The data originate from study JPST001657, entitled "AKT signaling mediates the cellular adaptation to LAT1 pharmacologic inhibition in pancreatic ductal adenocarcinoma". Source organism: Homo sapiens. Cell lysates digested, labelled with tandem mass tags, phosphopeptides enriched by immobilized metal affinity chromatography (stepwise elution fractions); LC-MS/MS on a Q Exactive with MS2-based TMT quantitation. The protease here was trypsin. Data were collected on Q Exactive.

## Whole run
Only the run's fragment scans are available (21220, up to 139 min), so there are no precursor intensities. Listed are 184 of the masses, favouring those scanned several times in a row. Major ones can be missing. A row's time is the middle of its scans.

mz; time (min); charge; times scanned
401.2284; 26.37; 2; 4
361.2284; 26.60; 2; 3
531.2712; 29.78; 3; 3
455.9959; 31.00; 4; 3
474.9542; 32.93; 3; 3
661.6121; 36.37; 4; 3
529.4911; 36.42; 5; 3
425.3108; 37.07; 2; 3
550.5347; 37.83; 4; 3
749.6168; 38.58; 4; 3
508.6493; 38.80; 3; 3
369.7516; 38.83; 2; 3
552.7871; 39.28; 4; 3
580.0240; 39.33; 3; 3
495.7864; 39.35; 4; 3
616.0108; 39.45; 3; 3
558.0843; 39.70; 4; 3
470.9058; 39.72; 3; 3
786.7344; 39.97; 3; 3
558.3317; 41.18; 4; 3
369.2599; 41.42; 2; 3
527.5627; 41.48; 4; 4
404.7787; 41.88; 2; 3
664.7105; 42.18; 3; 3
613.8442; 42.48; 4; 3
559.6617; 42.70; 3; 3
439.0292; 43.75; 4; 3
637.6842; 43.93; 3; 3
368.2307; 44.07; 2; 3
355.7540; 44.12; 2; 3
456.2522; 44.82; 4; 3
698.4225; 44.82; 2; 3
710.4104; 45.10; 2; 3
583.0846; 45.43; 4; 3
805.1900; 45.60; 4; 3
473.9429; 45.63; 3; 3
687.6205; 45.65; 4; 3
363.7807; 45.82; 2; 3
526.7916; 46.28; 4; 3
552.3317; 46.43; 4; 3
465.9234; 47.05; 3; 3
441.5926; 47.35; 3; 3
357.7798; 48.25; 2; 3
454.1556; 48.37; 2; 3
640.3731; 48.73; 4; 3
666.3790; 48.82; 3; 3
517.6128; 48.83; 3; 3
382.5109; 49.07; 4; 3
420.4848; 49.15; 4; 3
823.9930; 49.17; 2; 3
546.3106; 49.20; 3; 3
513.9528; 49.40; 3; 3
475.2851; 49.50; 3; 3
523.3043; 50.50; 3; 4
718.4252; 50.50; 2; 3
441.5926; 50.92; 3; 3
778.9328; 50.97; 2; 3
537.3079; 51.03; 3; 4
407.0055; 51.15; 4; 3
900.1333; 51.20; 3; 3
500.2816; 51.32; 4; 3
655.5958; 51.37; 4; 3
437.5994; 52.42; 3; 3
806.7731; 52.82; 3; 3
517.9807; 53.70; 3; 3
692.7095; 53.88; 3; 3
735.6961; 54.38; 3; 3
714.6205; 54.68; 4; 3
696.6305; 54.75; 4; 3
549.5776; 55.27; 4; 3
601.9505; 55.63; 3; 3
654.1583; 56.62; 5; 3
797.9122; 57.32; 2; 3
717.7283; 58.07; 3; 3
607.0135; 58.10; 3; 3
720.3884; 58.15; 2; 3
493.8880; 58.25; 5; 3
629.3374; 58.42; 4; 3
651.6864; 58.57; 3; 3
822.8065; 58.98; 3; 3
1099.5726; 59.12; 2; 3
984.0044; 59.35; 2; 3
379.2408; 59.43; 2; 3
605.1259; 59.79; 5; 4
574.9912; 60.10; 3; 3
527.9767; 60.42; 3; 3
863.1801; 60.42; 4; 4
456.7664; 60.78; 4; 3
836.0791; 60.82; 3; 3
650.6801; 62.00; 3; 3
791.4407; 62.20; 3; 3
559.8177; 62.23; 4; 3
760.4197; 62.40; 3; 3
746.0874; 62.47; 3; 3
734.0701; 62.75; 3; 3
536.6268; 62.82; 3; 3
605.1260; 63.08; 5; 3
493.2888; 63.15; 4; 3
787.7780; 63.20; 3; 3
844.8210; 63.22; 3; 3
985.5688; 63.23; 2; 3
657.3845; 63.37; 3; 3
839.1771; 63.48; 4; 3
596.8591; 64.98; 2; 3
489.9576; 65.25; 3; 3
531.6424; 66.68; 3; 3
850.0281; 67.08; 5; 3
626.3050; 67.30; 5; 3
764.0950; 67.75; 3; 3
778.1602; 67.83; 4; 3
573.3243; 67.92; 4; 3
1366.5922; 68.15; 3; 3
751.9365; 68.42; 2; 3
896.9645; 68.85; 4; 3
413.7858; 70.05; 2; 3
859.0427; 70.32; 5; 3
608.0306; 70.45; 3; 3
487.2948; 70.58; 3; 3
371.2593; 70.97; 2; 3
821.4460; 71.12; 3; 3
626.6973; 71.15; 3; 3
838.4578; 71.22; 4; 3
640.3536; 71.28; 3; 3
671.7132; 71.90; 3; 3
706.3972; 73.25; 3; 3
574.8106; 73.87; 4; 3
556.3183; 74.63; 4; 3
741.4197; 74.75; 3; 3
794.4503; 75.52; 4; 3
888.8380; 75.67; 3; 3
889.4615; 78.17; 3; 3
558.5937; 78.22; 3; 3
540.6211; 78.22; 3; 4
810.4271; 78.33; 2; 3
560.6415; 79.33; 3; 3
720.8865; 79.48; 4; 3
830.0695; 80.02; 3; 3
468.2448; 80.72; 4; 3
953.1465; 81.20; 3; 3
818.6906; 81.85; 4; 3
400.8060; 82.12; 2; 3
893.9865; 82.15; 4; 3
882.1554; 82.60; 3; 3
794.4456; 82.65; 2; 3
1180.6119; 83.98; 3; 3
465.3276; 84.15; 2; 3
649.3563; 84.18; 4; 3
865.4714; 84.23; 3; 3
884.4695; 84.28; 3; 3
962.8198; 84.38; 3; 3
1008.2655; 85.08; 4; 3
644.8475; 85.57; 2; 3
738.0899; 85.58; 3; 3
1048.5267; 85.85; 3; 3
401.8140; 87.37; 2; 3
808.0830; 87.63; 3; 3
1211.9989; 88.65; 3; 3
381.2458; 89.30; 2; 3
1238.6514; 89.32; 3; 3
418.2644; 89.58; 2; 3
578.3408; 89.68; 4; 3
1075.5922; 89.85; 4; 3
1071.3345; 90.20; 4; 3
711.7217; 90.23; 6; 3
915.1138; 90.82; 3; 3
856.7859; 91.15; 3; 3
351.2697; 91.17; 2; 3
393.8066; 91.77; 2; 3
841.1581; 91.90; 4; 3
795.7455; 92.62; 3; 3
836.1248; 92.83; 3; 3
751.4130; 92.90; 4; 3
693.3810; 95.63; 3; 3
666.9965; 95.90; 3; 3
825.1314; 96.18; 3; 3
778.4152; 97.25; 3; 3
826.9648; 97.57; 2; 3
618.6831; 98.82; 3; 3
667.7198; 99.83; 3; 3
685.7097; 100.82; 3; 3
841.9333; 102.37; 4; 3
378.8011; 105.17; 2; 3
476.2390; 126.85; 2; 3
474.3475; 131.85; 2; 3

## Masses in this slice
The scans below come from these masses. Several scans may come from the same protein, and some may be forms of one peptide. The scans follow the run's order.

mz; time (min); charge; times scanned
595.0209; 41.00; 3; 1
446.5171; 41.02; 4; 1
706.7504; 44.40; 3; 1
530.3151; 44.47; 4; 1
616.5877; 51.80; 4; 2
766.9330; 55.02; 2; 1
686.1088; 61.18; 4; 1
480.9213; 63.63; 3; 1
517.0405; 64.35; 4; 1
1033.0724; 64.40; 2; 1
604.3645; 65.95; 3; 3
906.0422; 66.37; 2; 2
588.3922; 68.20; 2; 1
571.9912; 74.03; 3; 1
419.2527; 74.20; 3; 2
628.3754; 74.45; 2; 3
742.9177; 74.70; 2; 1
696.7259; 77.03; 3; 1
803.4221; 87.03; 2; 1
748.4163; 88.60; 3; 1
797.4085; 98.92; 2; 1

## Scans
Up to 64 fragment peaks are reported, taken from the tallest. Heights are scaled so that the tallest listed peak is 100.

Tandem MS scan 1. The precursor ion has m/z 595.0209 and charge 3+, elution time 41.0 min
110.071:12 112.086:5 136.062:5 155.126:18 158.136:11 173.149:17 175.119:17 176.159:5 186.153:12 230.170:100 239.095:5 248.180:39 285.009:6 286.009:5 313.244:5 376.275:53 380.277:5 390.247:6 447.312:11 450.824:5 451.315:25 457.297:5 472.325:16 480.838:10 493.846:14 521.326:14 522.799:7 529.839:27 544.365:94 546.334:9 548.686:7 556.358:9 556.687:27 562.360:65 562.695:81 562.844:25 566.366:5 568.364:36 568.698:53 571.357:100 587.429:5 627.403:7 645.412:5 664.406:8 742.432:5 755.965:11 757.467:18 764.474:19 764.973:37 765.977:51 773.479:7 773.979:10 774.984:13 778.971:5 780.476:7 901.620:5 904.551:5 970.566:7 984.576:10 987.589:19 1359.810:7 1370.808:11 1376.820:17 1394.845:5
Interpretation: (+229.16)-K(+229.16)SIRDT(+79.97)PAK(+229.16) 0.99
Interpreted peaks: immonium R-NH3 (112.086), cleaved tag (230.170), y_1 (376.275), y_2 (447.312), b_4++ (472.325), b_5-NH3++ (521.326), b_5++ (529.839), y_3 (544.365), precursor-H3PO4+++ (562.360), precursor-H3PO4+++ isotope (562.695), b_6-H3PO4++ (571.357), b_1 (587.429), y_4-H3PO4 (627.403), y_5-H3PO4 (742.432)

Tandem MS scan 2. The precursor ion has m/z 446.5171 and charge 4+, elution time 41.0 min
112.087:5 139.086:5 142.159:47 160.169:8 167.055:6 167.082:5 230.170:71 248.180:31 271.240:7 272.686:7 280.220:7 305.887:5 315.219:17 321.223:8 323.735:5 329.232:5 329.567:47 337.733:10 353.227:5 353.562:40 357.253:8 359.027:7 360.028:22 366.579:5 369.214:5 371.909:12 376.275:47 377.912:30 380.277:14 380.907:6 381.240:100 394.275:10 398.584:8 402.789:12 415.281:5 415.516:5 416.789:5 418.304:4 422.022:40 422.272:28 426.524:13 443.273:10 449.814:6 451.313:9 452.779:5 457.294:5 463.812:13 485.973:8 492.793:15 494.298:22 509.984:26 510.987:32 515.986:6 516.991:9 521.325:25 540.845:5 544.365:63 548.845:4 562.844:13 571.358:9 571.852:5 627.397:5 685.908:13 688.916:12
Interpretation: (+229.16)-K(+229.16)SIRDT(+79.97)PAK(+229.16) 0.95
Interpreted peaks: immonium R-NH3 (112.087), cleaved tag (230.170), y_3++ (272.686), b_4+++ (315.219), b_2++ (337.733), b_5+++ (353.562), y_1 (376.275), b_3++ (394.275), precursor-H3PO4++++ (422.022), precursor-H3PO4++++ isotope (422.272), b_4-NH3++ (463.812), b_5-NH3++ (521.325), y_3 (544.365), b_6-H3PO4++ (571.358), y_4-H3PO4 (627.397)

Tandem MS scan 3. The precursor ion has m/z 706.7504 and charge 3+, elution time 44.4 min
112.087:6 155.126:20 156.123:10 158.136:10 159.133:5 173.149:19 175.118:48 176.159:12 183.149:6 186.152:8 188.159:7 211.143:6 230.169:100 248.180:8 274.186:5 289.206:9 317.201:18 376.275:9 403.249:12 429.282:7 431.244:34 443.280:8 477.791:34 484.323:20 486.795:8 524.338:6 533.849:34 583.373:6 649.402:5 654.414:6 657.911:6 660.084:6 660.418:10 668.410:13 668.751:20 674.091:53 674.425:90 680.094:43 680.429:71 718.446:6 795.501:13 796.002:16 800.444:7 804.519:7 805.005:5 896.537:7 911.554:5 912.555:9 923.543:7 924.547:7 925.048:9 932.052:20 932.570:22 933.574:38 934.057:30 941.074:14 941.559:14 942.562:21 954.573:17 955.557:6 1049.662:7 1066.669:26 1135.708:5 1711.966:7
Interpretation: (+229.16)-SNPK(+229.16)S(+79.97)PQK(+229.16)PIVR 0.99
Interpreted peaks: immonium R-NH3 (112.087), y_1 (175.118), cleaved tag (230.169), y_2 (274.186), a_1 (289.206), b_1 (317.201), a_2 (403.249), b_2 (431.244), b_4++ (443.280), b_5-H3PO4++ (477.791), y_4 (484.323), y_7++ (533.849), int. PQK(+229.16) (583.373), precursor-H3PO4+++ (674.091), precursor-H3PO4+++ isotope (674.425), int. PQK(+229.16)P (680.429), b_5-H3PO4 (954.573), y_7-NH3 (1049.662), y_8-H3PO4 (1135.708)

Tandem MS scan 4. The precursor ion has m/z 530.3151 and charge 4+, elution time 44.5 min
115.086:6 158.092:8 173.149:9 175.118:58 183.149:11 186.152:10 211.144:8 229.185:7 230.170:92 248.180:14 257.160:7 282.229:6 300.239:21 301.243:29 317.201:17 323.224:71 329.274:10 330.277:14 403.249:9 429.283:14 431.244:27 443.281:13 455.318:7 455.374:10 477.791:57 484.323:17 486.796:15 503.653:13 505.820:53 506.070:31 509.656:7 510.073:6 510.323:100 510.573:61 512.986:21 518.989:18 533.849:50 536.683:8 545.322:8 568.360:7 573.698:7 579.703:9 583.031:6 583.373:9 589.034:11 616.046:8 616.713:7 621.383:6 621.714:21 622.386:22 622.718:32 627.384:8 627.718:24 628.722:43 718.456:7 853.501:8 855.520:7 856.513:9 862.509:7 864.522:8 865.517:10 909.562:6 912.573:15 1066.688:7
Same neutral mass as scan 3, at another charge and at about the same time. Shared peaks include that scan's b_1, b_2, b_4++, y_1, y_4 and y_7++.
Interpretation: (+229.16)-SNPK(+229.16)S(+79.97)PQK(+229.16)PIVR 0.99
Interpreted peaks: y_1-NH3 (158.092), y_1 (175.118), cleaved tag (230.170), y_2-NH3 (257.160), b_1 (317.201), a_2 (403.249), b_2 (431.244), b_4++ (443.281), b_5-H3PO4++ (477.791), y_4 (484.323), precursor-H3PO4++++ (505.820), precursor-H3PO4++++ isotope (506.070), y_7++ (533.849), y_8-H3PO4++ (568.360), int. PQK(+229.16) (583.373), y_7 (1066.688)

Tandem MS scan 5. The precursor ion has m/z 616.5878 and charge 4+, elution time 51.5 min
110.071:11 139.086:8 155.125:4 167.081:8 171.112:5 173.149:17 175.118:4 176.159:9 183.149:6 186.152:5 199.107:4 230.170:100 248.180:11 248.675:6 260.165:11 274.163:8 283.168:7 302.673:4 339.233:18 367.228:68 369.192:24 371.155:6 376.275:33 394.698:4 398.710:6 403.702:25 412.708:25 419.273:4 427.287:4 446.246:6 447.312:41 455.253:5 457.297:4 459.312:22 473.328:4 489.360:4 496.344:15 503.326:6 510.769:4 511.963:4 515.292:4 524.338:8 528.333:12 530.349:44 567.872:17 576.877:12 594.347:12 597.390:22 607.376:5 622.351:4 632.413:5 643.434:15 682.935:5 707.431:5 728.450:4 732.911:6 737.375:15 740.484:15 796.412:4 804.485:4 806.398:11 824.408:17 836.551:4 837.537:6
Interpretation: (+229.16)-HPTGN(+0.98)S(+79.97)ITK(+229.16)SPPLM(+15.99)AK(+229.16) 0.80; else other 0.20
Interpreted peaks: immonium H (110.071), cleaved tag (230.170), b_3-H2O++ (274.163), b_3++ (283.168), b_4-H2O++ (302.673), a_1 (339.233), b_1 (367.228), b_5++ (369.192), int. PTGN(+0.98) (371.155), y_1 (376.275), b_6-H3PO4++ (403.702), y_2 (447.312), b_8-H3PO4++ (510.769), y_3-CH4SO (530.349), y_3 (594.347), b_4 (622.351), y_4-CH4SO (643.434), y_4 (707.431), b_10-H3PO4++ (732.911), b_5 (737.375), y_5-CH4SO (740.484), y_5 (804.485), b_6-H3PO4 (806.398), y_6-CH4SO (837.537)

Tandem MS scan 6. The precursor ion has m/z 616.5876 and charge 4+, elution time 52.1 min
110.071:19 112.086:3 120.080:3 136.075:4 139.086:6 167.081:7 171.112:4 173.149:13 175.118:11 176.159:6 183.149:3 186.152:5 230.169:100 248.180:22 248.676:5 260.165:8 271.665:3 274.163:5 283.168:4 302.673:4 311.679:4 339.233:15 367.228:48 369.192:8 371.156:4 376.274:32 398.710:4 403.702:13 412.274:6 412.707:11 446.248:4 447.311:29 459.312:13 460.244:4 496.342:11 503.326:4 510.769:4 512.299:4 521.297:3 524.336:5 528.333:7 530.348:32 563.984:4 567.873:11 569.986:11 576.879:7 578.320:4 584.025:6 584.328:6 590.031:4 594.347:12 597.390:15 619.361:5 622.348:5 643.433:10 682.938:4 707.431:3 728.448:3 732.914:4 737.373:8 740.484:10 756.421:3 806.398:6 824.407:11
Interpretation: (+229.16)-HPTGN(+0.98)S(+79.97)ITK(+229.16)SPPLM(+15.99)AK(+229.16) 0.70; else other 0.30
Interpreted peaks: immonium H (110.071), cleaved tag (230.169), b_3-H2O++ (274.163), b_3++ (283.168), b_4-H2O++ (302.673), b_4++ (311.679), a_1 (339.233), b_1 (367.228), b_5++ (369.192), int. PTGN(+0.98) (371.156), y_1 (376.274), b_6-H3PO4++ (403.702), y_2 (447.311), b_7-H3PO4++ (460.244), b_8-H3PO4++ (510.769), y_3-CH4SO (530.348), y_3 (594.347), b_4 (622.348), y_4-CH4SO (643.433), y_4 (707.431), b_10-H3PO4++ (732.914), b_5 (737.373), y_5-CH4SO (740.484), b_6-H3PO4 (806.398)

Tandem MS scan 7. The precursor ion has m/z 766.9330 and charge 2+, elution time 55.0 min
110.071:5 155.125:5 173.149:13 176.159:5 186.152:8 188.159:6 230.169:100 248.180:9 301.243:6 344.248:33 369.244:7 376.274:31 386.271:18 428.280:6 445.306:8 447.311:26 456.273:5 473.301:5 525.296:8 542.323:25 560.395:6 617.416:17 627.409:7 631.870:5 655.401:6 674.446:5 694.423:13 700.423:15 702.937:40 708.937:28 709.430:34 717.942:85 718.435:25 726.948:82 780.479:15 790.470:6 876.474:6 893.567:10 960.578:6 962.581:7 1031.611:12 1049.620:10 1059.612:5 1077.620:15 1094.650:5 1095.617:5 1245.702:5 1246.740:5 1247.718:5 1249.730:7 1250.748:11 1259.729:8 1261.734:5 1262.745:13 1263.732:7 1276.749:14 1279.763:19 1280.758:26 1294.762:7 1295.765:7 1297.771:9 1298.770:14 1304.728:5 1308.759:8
Interpretation: (+229.16)-RSS(+79.97)LYGIAK(+229.16) 0.98
Interpreted peaks: cleaved tag (230.169), y_1 (376.274), b_1 (386.271), a_2 (445.306), y_2 (447.311), b_2-NH3 (456.273), b_2 (473.301), b_3-H3PO4 (542.323), y_3 (560.395), y_4 (617.416), b_4-H3PO4 (655.401), precursor-H3PO4++ (717.942), y_5 (780.479), y_6 (893.567), y_7-H3PO4 (962.581), y_8-H3PO4 (1049.620), b_8-H3PO4 (1059.612)

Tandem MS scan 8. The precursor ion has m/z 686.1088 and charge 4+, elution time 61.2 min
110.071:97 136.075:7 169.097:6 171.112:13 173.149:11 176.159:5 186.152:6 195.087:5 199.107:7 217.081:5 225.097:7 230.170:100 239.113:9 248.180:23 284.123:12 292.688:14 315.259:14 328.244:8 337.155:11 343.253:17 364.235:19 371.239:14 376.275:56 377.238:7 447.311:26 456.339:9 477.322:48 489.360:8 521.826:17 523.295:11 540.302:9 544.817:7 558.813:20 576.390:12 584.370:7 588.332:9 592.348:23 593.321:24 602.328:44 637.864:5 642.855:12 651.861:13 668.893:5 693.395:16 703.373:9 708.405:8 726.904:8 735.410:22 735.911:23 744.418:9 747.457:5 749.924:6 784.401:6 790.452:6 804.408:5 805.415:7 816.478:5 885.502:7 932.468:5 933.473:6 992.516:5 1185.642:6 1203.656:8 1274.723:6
Interpretation: (+229.16)-RLIDSSGSASVLT(+79.97)HSSSGNSLK(+229.16) 0.45; else (+229.16)-RLIDSSGSASVLTHSSS(+79.97)GNSLK(+229.16) 0.20; else (+229.16)-RLIDSSGSASVLTHS(+79.97)SSGNSLK(+229.16) 0.20; else (+229.16)-RLIDSSGSASVLTHSS(+79.97)SGNSLK(+229.16) 0.10
These differ only in where the modification sits.
Interpreted peaks, assuming the first: immonium H (110.071), cleaved tag (230.170), b_4++ (364.235), y_1 (376.275), y_2 (489.360), b_8++ (523.295), b_9++ (558.813), y_3 (576.390), b_10-H2O++ (593.321), b_10++ (602.328), b_11-H2O++ (642.855), b_11++ (651.861), b_12++ (708.405), y_5 (747.457), b_13-H3PO4++ (749.924), y_13-H2O++ (804.408), y_6-H2O (816.478), b_10-H2O (1185.642), b_10 (1203.656)

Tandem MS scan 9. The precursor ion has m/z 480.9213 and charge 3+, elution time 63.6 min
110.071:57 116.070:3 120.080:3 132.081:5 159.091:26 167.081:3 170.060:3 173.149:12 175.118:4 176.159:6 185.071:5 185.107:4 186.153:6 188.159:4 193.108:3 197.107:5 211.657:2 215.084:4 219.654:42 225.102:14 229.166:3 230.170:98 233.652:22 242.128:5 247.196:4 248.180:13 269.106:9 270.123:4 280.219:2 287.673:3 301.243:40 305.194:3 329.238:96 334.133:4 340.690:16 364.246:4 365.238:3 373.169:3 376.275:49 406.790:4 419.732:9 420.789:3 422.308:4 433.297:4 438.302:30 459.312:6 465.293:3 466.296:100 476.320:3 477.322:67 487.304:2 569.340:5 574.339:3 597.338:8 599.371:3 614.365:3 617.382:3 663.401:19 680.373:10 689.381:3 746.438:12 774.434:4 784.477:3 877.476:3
Interpretation: (+229.16)-VHMT(+79.97)WTK(+229.16) 0.99
Interpreted peaks: immonium H (110.071), immonium W (159.091), cleaved tag (230.170), b_2++ (233.652), int. HM (269.106), a_1 (301.243), b_1 (329.238), b_4-H3PO4++ (340.690), y_1 (376.275), a_2 (438.302), y_2-H2O (459.312), b_2 (466.296), y_2 (477.322), a_3 (569.340), b_3 (597.338), y_3 (663.401), b_4-H3PO4 (680.373), y_4-H3PO4 (746.438), y_5-H3PO4 (877.476)

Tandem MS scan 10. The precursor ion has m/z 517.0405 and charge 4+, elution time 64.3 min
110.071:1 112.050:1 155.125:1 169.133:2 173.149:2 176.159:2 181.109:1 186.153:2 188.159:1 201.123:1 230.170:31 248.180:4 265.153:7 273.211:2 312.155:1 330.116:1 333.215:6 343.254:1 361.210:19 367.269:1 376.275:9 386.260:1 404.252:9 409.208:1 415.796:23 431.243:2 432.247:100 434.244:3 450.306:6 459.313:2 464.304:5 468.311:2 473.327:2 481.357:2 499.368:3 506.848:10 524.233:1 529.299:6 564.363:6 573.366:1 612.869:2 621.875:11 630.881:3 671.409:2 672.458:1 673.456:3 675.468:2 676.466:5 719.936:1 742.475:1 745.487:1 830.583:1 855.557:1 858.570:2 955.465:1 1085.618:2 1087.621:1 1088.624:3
Interpretation: (+229.16)-MAPPVDDLS(+79.97)PK(+229.16)K(+229.16) 0.99
Interpreted peaks: cleaved tag (230.170), int. PVD (312.155), a_1 (333.215), b_1 (361.210), y_2++ (367.269), y_1 (376.275), a_2 (404.252), int. PPVD (409.208), y_3++ (415.796), b_2 (432.247), y_4-H3PO4++ (450.306), y_5-H3PO4++ (506.848), int. PPVDD (524.233), b_3 (529.299), y_6-H3PO4++ (564.363), y_7-H3PO4++ (621.875), y_8-H3PO4++ (671.409), y_9-H3PO4++ (719.936), y_3 (830.583), b_7 (955.465)

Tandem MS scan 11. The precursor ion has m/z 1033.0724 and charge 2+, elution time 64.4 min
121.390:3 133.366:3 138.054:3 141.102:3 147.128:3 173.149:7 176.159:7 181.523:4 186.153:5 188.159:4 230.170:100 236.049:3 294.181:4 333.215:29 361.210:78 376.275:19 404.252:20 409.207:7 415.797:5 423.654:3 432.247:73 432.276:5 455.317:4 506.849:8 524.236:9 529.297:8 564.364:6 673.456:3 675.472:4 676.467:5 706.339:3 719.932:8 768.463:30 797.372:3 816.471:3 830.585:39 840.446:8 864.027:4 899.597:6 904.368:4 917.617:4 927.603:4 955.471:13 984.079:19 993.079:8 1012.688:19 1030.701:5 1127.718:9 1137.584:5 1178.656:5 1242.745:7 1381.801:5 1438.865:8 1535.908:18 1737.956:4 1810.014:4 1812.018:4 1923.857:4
The same neutral mass as scan 10, at another charge and at about the same time. Recurring here: that scan's b_1, b_2, b_3, b_7, y_1 and y_3.
Interpretation: (+229.16)-MAPPVDDLS(+79.97)PK(+229.16)K(+229.16) 0.99
Interpreted peaks: cleaved tag (230.170), int. PPV (294.181), a_1 (333.215), b_1 (361.210), y_1 (376.275), a_2 (404.252), int. PPVD (409.207), b_2 (432.247), int. PK(+229.16) (455.317), int. PPVDD (524.236), b_3 (529.297), y_6-H3PO4++ (564.364), y_9-H3PO4++ (719.932), y_10-H3PO4++ (768.463), y_3 (830.585), b_6 (840.446), y_4-H3PO4 (899.597), b_7 (955.471), precursor-H3PO4++ (984.079), y_5-H3PO4 (1012.688), y_6-H3PO4 (1127.718), b_9-H3PO4 (1137.584), y_7-H3PO4 (1242.745), y_9-H3PO4 (1438.865), y_10-H3PO4 (1535.908)

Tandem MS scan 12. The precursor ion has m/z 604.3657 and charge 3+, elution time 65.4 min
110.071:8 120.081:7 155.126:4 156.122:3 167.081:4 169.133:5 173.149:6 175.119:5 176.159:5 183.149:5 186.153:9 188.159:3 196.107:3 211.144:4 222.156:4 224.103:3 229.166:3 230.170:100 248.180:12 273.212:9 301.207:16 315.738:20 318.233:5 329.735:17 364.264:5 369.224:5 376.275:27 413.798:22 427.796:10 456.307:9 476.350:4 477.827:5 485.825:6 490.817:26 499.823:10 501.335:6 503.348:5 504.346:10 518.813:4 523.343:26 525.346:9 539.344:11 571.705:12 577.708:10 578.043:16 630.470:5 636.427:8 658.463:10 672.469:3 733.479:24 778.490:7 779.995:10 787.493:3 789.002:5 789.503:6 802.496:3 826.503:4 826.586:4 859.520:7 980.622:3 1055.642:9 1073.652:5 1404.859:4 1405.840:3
Interpretation: (+229.16)-AK(+229.16)PVGS(+79.97)PLFK(+229.16) 0.99
Interpreted peaks: immonium F (120.081), cleaved tag (230.170), a_1 (273.212), b_1 (301.207), b_2++ (329.735), y_1 (376.275), b_4++ (427.796), b_5++ (456.307), b_6-H3PO4++ (490.817), y_2 (523.343), b_7-H3PO4++ (539.344), precursor-H3PO4+++ (571.705), a_2 (630.470), y_3 (636.427), b_2 (658.463), y_4 (733.479), y_5-H3PO4 (802.496), y_6-H3PO4 (859.520), b_6-H3PO4 (980.622), y_8-H3PO4 (1055.642)

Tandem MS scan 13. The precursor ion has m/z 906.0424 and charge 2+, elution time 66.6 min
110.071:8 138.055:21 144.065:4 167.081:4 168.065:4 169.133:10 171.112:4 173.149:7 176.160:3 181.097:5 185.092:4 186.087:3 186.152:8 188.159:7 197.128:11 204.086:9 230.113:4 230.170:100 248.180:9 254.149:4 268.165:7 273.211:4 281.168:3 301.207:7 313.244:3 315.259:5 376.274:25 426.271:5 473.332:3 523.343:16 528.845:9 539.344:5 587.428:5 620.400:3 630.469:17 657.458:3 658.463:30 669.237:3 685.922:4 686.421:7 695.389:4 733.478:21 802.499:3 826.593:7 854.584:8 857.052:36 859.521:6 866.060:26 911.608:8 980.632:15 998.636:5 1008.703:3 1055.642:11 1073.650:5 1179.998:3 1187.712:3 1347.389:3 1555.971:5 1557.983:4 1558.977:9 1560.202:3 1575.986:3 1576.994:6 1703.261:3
Same neutral mass as scan 12, at another charge. The peaks in common include scan 12's b_1, b_2, y_1, y_2 and y_4.
Interpretation: (+229.16)-AK(+229.16)PVGS(+79.97)PLFK(+229.16) 0.99
Interpreted peaks: cleaved tag (230.170), int. PVG (254.149), a_1 (273.211), b_1 (301.207), y_1 (376.274), y_2 (523.343), b_7-H3PO4++ (539.344), a_2 (630.469), b_2 (658.463), y_4 (733.478), y_5-H3PO4 (802.499), a_4 (826.593), b_4 (854.584), precursor-H3PO4++ (857.052), y_6-H3PO4 (859.521), b_5 (911.608), b_6-H3PO4 (980.632), y_8-H3PO4 (1055.642)

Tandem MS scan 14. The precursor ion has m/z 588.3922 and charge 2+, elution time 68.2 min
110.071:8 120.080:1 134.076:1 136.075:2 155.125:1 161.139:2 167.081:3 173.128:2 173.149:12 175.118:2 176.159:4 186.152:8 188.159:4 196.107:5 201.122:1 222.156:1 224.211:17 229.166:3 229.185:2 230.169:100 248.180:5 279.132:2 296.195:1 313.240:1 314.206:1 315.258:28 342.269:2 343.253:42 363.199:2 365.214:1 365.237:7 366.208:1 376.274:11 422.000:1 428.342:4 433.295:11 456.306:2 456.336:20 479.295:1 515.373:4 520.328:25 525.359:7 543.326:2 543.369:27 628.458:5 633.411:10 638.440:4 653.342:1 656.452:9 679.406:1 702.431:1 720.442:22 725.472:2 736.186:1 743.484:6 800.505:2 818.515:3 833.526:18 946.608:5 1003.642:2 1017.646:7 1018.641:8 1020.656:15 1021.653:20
Interpretation: (+229.16)-LLSISGK(+229.16) 0.80; else (+229.16)-LLSLSGK(+229.16) 0.10
The I/L forms fit the peaks equally well.
Interpreted peaks, assuming the first: int. LS-CO (173.128), int. LS (201.122), cleaved tag (230.169), int. LSI-H2O (296.195), int. LSI (314.206), a_1 (315.258), b_1 (343.253), y_1 (376.274), a_2 (428.342), y_2 (433.295), b_2 (456.336), a_3 (515.373), y_3 (520.328), b_3-H2O (525.359), b_3 (543.369), a_4 (628.458), y_4 (633.411), b_4-H2O (638.440), b_4 (656.452), y_5-H2O (702.431), y_5 (720.442), b_5-H2O (725.472), b_5 (743.484), b_6 (800.505), y_6 (833.526)

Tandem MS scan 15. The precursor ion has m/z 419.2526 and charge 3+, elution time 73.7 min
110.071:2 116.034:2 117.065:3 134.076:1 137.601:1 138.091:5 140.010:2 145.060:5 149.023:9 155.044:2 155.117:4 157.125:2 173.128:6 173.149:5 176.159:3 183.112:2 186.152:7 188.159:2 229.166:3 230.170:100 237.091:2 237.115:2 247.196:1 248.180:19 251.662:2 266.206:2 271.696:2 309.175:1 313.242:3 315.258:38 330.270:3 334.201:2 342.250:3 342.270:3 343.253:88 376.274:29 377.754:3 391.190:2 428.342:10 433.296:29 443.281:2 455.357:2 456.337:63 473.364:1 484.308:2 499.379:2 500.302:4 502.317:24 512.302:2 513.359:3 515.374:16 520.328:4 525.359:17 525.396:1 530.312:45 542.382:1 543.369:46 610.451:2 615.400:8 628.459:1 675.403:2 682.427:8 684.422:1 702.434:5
Interpretation: (+229.16)-LLSIS(+79.97)GK(+229.16) 0.80; else (+229.16)-LLSLS(+79.97)GK(+229.16) 0.10
The I/L forms fit the peaks equally well.
Interpreted peaks, assuming the first: cleaved tag (230.170), y_3-H3PO4++ (251.662), a_1 (315.258), b_1 (343.253), y_1 (376.274), a_2 (428.342), y_2 (433.296), b_2 (456.337), y_3-H3PO4 (502.317), a_3 (515.374), b_3-H2O (525.359), b_3 (543.369), y_4-H3PO4 (615.400), y_5-H3PO4 (702.434)

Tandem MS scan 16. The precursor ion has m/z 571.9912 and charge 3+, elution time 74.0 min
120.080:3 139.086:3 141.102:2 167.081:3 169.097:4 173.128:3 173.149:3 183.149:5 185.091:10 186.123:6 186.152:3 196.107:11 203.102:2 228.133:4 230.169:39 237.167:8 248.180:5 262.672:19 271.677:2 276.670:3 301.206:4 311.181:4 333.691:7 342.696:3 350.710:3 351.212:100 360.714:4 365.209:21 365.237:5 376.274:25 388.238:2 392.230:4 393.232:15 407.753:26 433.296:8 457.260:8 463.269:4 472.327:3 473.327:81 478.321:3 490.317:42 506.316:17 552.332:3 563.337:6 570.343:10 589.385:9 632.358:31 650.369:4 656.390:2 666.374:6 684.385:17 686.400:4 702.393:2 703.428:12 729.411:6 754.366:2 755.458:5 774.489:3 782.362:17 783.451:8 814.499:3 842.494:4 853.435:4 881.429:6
Interpretation: (+229.16)-YLGS(+79.97)PITTVPK(+229.16) 0.98
Interpreted peaks: cleaved tag (230.169), y_2++ (237.167), a_1 (365.237), y_1 (376.274), b_1 (393.232), y_2 (473.327), a_2 (478.321), b_2 (506.316), b_3 (563.337), b_4-H3PO4 (632.358), b_5-H3PO4 (729.411), y_5 (774.489), b_6-H3PO4 (842.494)

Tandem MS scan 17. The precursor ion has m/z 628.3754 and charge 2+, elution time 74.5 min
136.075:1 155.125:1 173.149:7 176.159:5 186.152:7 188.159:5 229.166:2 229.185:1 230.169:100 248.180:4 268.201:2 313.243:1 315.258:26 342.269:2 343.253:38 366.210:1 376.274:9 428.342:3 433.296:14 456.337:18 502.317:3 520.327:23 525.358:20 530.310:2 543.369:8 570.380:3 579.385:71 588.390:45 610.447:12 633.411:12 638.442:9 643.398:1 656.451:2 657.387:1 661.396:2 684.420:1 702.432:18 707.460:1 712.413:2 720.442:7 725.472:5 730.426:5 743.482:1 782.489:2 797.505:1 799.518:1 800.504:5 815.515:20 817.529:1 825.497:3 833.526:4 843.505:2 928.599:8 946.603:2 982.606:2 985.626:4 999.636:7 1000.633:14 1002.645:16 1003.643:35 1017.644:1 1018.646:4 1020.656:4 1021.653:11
Interpretation: (+229.16)-LLS(+79.97)ISGK(+229.16) 0.80; else (+229.16)-LLS(+79.97)LSGK(+229.16) 0.10
The I/L forms fit the peaks equally well.
Interpreted peaks, assuming the first: cleaved tag (230.169), a_1 (315.258), b_1 (343.253), y_1 (376.274), a_2 (428.342), y_2 (433.296), b_2 (456.337), y_3-H2O (502.317), y_3 (520.327), b_3-H3PO4 (525.358), precursor-H3PO4++ (579.385), y_4 (633.411), b_4-H3PO4 (638.442), y_5-H3PO4 (702.432), b_5-H3PO4 (725.472), b_6-H3PO4 (782.489), y_6-H3PO4 (815.515)

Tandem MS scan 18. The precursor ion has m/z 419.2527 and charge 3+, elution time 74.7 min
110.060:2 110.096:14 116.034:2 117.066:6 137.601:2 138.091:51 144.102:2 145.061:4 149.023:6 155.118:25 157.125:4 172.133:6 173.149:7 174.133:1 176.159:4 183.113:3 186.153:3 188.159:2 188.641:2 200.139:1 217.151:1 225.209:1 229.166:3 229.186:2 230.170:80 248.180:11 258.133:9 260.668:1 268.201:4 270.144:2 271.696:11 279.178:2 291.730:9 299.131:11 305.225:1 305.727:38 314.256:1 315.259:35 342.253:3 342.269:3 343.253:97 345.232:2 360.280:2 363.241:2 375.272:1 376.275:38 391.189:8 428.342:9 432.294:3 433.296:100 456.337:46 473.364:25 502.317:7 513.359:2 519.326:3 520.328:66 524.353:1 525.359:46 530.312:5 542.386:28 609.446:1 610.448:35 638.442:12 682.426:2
Interpretation: (+229.16)-LLS(+79.97)ISGK(+229.16) 0.80; else (+229.16)-LLS(+79.97)LSGK(+229.16) 0.10
The I/L forms fit the peaks equally well.
Interpreted peaks, assuming the first: int. SG-CO (117.066), int. SG (145.061), y_1++ (188.641), y_2++ (217.151), cleaved tag (230.170), y_3++ (260.668), a_1 (315.259), b_1 (343.253), y_1 (376.275), a_2 (428.342), y_2 (433.296), b_2 (456.337), y_3-H2O (502.317), y_3 (520.328), b_3-H3PO4 (525.359), b_4-H3PO4 (638.442)

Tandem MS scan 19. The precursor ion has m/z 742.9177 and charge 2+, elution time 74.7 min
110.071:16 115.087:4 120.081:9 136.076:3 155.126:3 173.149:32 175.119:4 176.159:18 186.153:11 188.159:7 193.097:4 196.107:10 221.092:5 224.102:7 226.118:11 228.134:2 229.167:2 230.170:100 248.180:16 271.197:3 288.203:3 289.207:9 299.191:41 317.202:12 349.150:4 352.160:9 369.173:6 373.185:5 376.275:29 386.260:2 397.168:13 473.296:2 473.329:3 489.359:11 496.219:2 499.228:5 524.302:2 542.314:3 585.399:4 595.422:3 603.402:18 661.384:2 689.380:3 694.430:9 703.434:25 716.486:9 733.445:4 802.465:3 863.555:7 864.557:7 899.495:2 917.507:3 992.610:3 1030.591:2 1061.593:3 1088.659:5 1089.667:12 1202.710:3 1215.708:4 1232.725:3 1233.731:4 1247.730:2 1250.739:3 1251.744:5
Interpretation: (+229.16)-S(+79.97)PQFINLK(+229.16) 0.99
Interpreted peaks: immonium F (120.081), cleaved tag (230.170), a_1 (369.173), y_1 (376.275), b_1 (397.168), y_2 (489.359), b_3-H3PO4 (524.302), y_3 (603.402), y_4 (716.486), y_5 (863.555), y_5 isotope (864.557), y_7 (1088.659)

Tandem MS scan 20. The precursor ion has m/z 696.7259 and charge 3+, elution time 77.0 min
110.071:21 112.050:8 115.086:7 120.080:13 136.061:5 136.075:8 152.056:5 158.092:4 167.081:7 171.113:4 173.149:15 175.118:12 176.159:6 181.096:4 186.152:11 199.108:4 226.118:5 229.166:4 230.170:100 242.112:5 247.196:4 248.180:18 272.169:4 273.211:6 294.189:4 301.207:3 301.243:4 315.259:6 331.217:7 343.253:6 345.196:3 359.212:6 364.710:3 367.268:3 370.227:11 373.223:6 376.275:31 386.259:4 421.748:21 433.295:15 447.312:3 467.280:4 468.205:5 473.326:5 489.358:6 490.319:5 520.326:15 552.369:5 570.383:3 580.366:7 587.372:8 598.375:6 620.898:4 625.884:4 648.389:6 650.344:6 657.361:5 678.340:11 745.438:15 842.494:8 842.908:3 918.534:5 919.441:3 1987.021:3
Interpretation: (+229.16)-AS(+79.97)PLPSGLLTPPQSGK(+229.16) 0.90
Interpreted peaks: cleaved tag (230.170), int. PSG (242.112), a_1 (273.211), b_1 (301.207), y_5-NH3++ (364.710), b_2-H3PO4 (370.227), y_5++ (373.223), y_1 (376.275), y_6++ (421.748), y_2 (433.295), b_3-H3PO4 (467.280), b_2 (468.205), y_3 (520.326), b_4-H3PO4 (580.366), y_4 (648.389), a_4 (650.344), b_4 (678.340), y_5 (745.438), y_6 (842.494), b_7 (919.441)

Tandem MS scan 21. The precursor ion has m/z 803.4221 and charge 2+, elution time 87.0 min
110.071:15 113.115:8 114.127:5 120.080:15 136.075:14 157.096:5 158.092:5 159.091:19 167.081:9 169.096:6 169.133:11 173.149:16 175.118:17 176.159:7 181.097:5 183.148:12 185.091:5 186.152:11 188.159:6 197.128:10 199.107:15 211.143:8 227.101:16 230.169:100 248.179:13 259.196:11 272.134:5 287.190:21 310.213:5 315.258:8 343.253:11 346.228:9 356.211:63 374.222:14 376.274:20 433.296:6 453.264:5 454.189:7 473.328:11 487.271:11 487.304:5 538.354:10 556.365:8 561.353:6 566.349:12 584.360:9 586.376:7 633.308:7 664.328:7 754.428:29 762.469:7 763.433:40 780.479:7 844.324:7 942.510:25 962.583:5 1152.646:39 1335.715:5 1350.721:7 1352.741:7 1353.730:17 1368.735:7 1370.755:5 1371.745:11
Interpretation: (+229.16)-GS(+79.97)PLPVLSWANR 0.99
Interpreted peaks: y_1-NH3 (158.092), immonium W (159.091), y_1 (175.118), cleaved tag (230.169), a_1 (259.196), y_2-NH3 (272.134), b_1 (287.190), int. LPV (310.213), b_2-H3PO4 (356.211), b_3-H3PO4 (453.264), b_2 (454.189), b_4-H3PO4 (566.349), y_5 (633.308), b_4 (664.328), precursor-H3PO4++ (754.428), b_6-H3PO4 (762.469), y_8 (942.510), b_8-H3PO4 (962.583), y_10 (1152.646)

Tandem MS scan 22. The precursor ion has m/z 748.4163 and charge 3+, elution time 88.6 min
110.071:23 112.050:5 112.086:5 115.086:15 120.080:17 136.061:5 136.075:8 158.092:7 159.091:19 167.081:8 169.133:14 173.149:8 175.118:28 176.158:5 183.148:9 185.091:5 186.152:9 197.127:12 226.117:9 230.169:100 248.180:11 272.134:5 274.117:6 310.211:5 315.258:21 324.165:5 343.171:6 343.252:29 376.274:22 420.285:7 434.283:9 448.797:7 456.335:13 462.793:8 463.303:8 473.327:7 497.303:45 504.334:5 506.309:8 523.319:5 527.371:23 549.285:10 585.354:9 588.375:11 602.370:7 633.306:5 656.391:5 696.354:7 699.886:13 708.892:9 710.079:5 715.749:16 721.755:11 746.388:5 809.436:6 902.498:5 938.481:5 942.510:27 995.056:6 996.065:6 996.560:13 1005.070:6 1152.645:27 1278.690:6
Relative to scan 21, this peptide measures about 637.40 Da heavier. Recurring here: that scan's y_1, y_5, y_8 and y_10.
Interpretation: (+229.16)-IIAPSRGS(+79.97)PLPVLSWANR 0.99
Interpreted peaks: immonium R-NH3 (112.086), y_1-NH3 (158.092), immonium W (159.091), int. PS-H2O (167.081), int. PV-CO (169.133), y_1 (175.118), int. PS (185.091), int. PV (197.127), cleaved tag (230.169), y_2-NH3 (272.134), int. SW (274.117), int. LPV (310.211), a_1 (315.258), y_3-NH3 (343.171), b_1 (343.252), b_6++ (434.283), b_2 (456.335), b_7++ (462.793), b_8-H3PO4++ (497.303), b_3 (527.371), b_10-H3PO4++ (602.370), y_5 (633.306), b_11++ (699.886), precursor-H3PO4+++ (715.749), y_6 (746.388), y_8 (942.510), y_10 (1152.645), y_12-H3PO4 (1278.690)

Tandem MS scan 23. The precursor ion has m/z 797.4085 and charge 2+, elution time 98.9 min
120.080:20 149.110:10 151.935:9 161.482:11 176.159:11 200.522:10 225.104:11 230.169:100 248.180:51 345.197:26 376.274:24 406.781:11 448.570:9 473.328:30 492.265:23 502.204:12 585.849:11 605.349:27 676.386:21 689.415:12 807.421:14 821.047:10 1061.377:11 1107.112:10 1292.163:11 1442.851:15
Interpretation: (+229.16)-DFLAMFS(+79.97)PK(+229.16) 0.99
Interpreted peaks: immonium F (120.080), cleaved tag (230.169), b_1 (345.197), y_1 (376.274), y_2 (473.328), b_2 (492.265), b_3 (605.349), b_4 (676.386), y_4-H3PO4 (689.415), b_5 (807.421)

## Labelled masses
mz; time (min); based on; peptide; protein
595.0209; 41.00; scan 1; (+229.16)-K(+229.16)SIRDT(+79.97)PAK(+229.16); NPM1
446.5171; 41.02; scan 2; (+229.16)-K(+229.16)SIRDT(+79.97)PAK(+229.16); NPM1
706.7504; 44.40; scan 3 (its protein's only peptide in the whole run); (+229.16)-SNPK(+229.16)S(+79.97)PQK(+229.16)PIVR; BRAF (rests on one peptide)
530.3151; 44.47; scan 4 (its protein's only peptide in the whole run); (+229.16)-SNPK(+229.16)S(+79.97)PQK(+229.16)PIVR; BRAF (rests on one peptide)
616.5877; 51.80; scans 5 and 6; (+229.16)-HPTGN(+0.98)S(+79.97)ITK(+229.16)SPPLM(+15.99)AK(+229.16) (uncertain); DENND4C, if the peptide is right
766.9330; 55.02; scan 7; (+229.16)-RSS(+79.97)LYGIAK(+229.16); DENND4C
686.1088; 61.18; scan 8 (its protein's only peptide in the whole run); (+229.16)-RLIDSSGSASVLT(+79.97)HSSSGNSLK(+229.16) (site uncertain); OSBPL9 (rests on one peptide)
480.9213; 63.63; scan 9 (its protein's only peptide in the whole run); (+229.16)-VHMT(+79.97)WTK(+229.16); SLC12A6 (rests on one peptide)
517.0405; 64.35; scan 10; (+229.16)-MAPPVDDLS(+79.97)PK(+229.16)K(+229.16); PHF3
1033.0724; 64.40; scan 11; (+229.16)-MAPPVDDLS(+79.97)PK(+229.16)K(+229.16); PHF3
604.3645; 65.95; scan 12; (+229.16)-AK(+229.16)PVGS(+79.97)PLFK(+229.16); PHF3
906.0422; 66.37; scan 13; (+229.16)-AK(+229.16)PVGS(+79.97)PLFK(+229.16); PHF3
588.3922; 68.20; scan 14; (+229.16)-LLSISGK(+229.16) (I or L uncertain); NPM1 (or a close relative)
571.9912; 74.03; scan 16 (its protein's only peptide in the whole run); (+229.16)-YLGS(+79.97)PITTVPK(+229.16); CDC25C (rests on one peptide)
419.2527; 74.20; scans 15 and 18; (+229.16)-LLS(+79.97)ISGK(+229.16) (I or L uncertain); NPM1 (or a close relative)
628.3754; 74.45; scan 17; (+229.16)-LLS(+79.97)ISGK(+229.16) (I or L uncertain); NPM1 (or a close relative)
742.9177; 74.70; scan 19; (+229.16)-S(+79.97)PQFINLK(+229.16); PHF3
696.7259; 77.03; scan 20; (+229.16)-AS(+79.97)PLPSGLLTPPQSGK(+229.16); CCNE1
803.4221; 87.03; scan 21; (+229.16)-GS(+79.97)PLPVLSWANR; CCNE1
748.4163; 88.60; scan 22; (+229.16)-IIAPSRGS(+79.97)PLPVLSWANR; CCNE1
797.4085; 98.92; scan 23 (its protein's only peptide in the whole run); (+229.16)-DFLAMFS(+79.97)PK(+229.16); LPXN (rests on one peptide)

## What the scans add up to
- Scans 1, 2, 14, 15, 17 and 18: 2 peptides of Nucleophosmin (NPM1, P06748). These scans cover residues 135-141 and 194-202 of its 294 residues. 1 of the peptides could also come from a close relative.
- Scans 10, 11, 12, 13 and 19: 3 peptides of PHD finger protein 3 (PHF3, Q92576). These scans cover residues 278-287, 1125-1136 and 1642-1649 of its 2039 residues.
- Scans 20, 21 and 22: 3 peptides of G1/S-specific cyclin-E1 (CCNE1, P24864). These scans cover residues 96-113 and 386-401 of its 410 residues.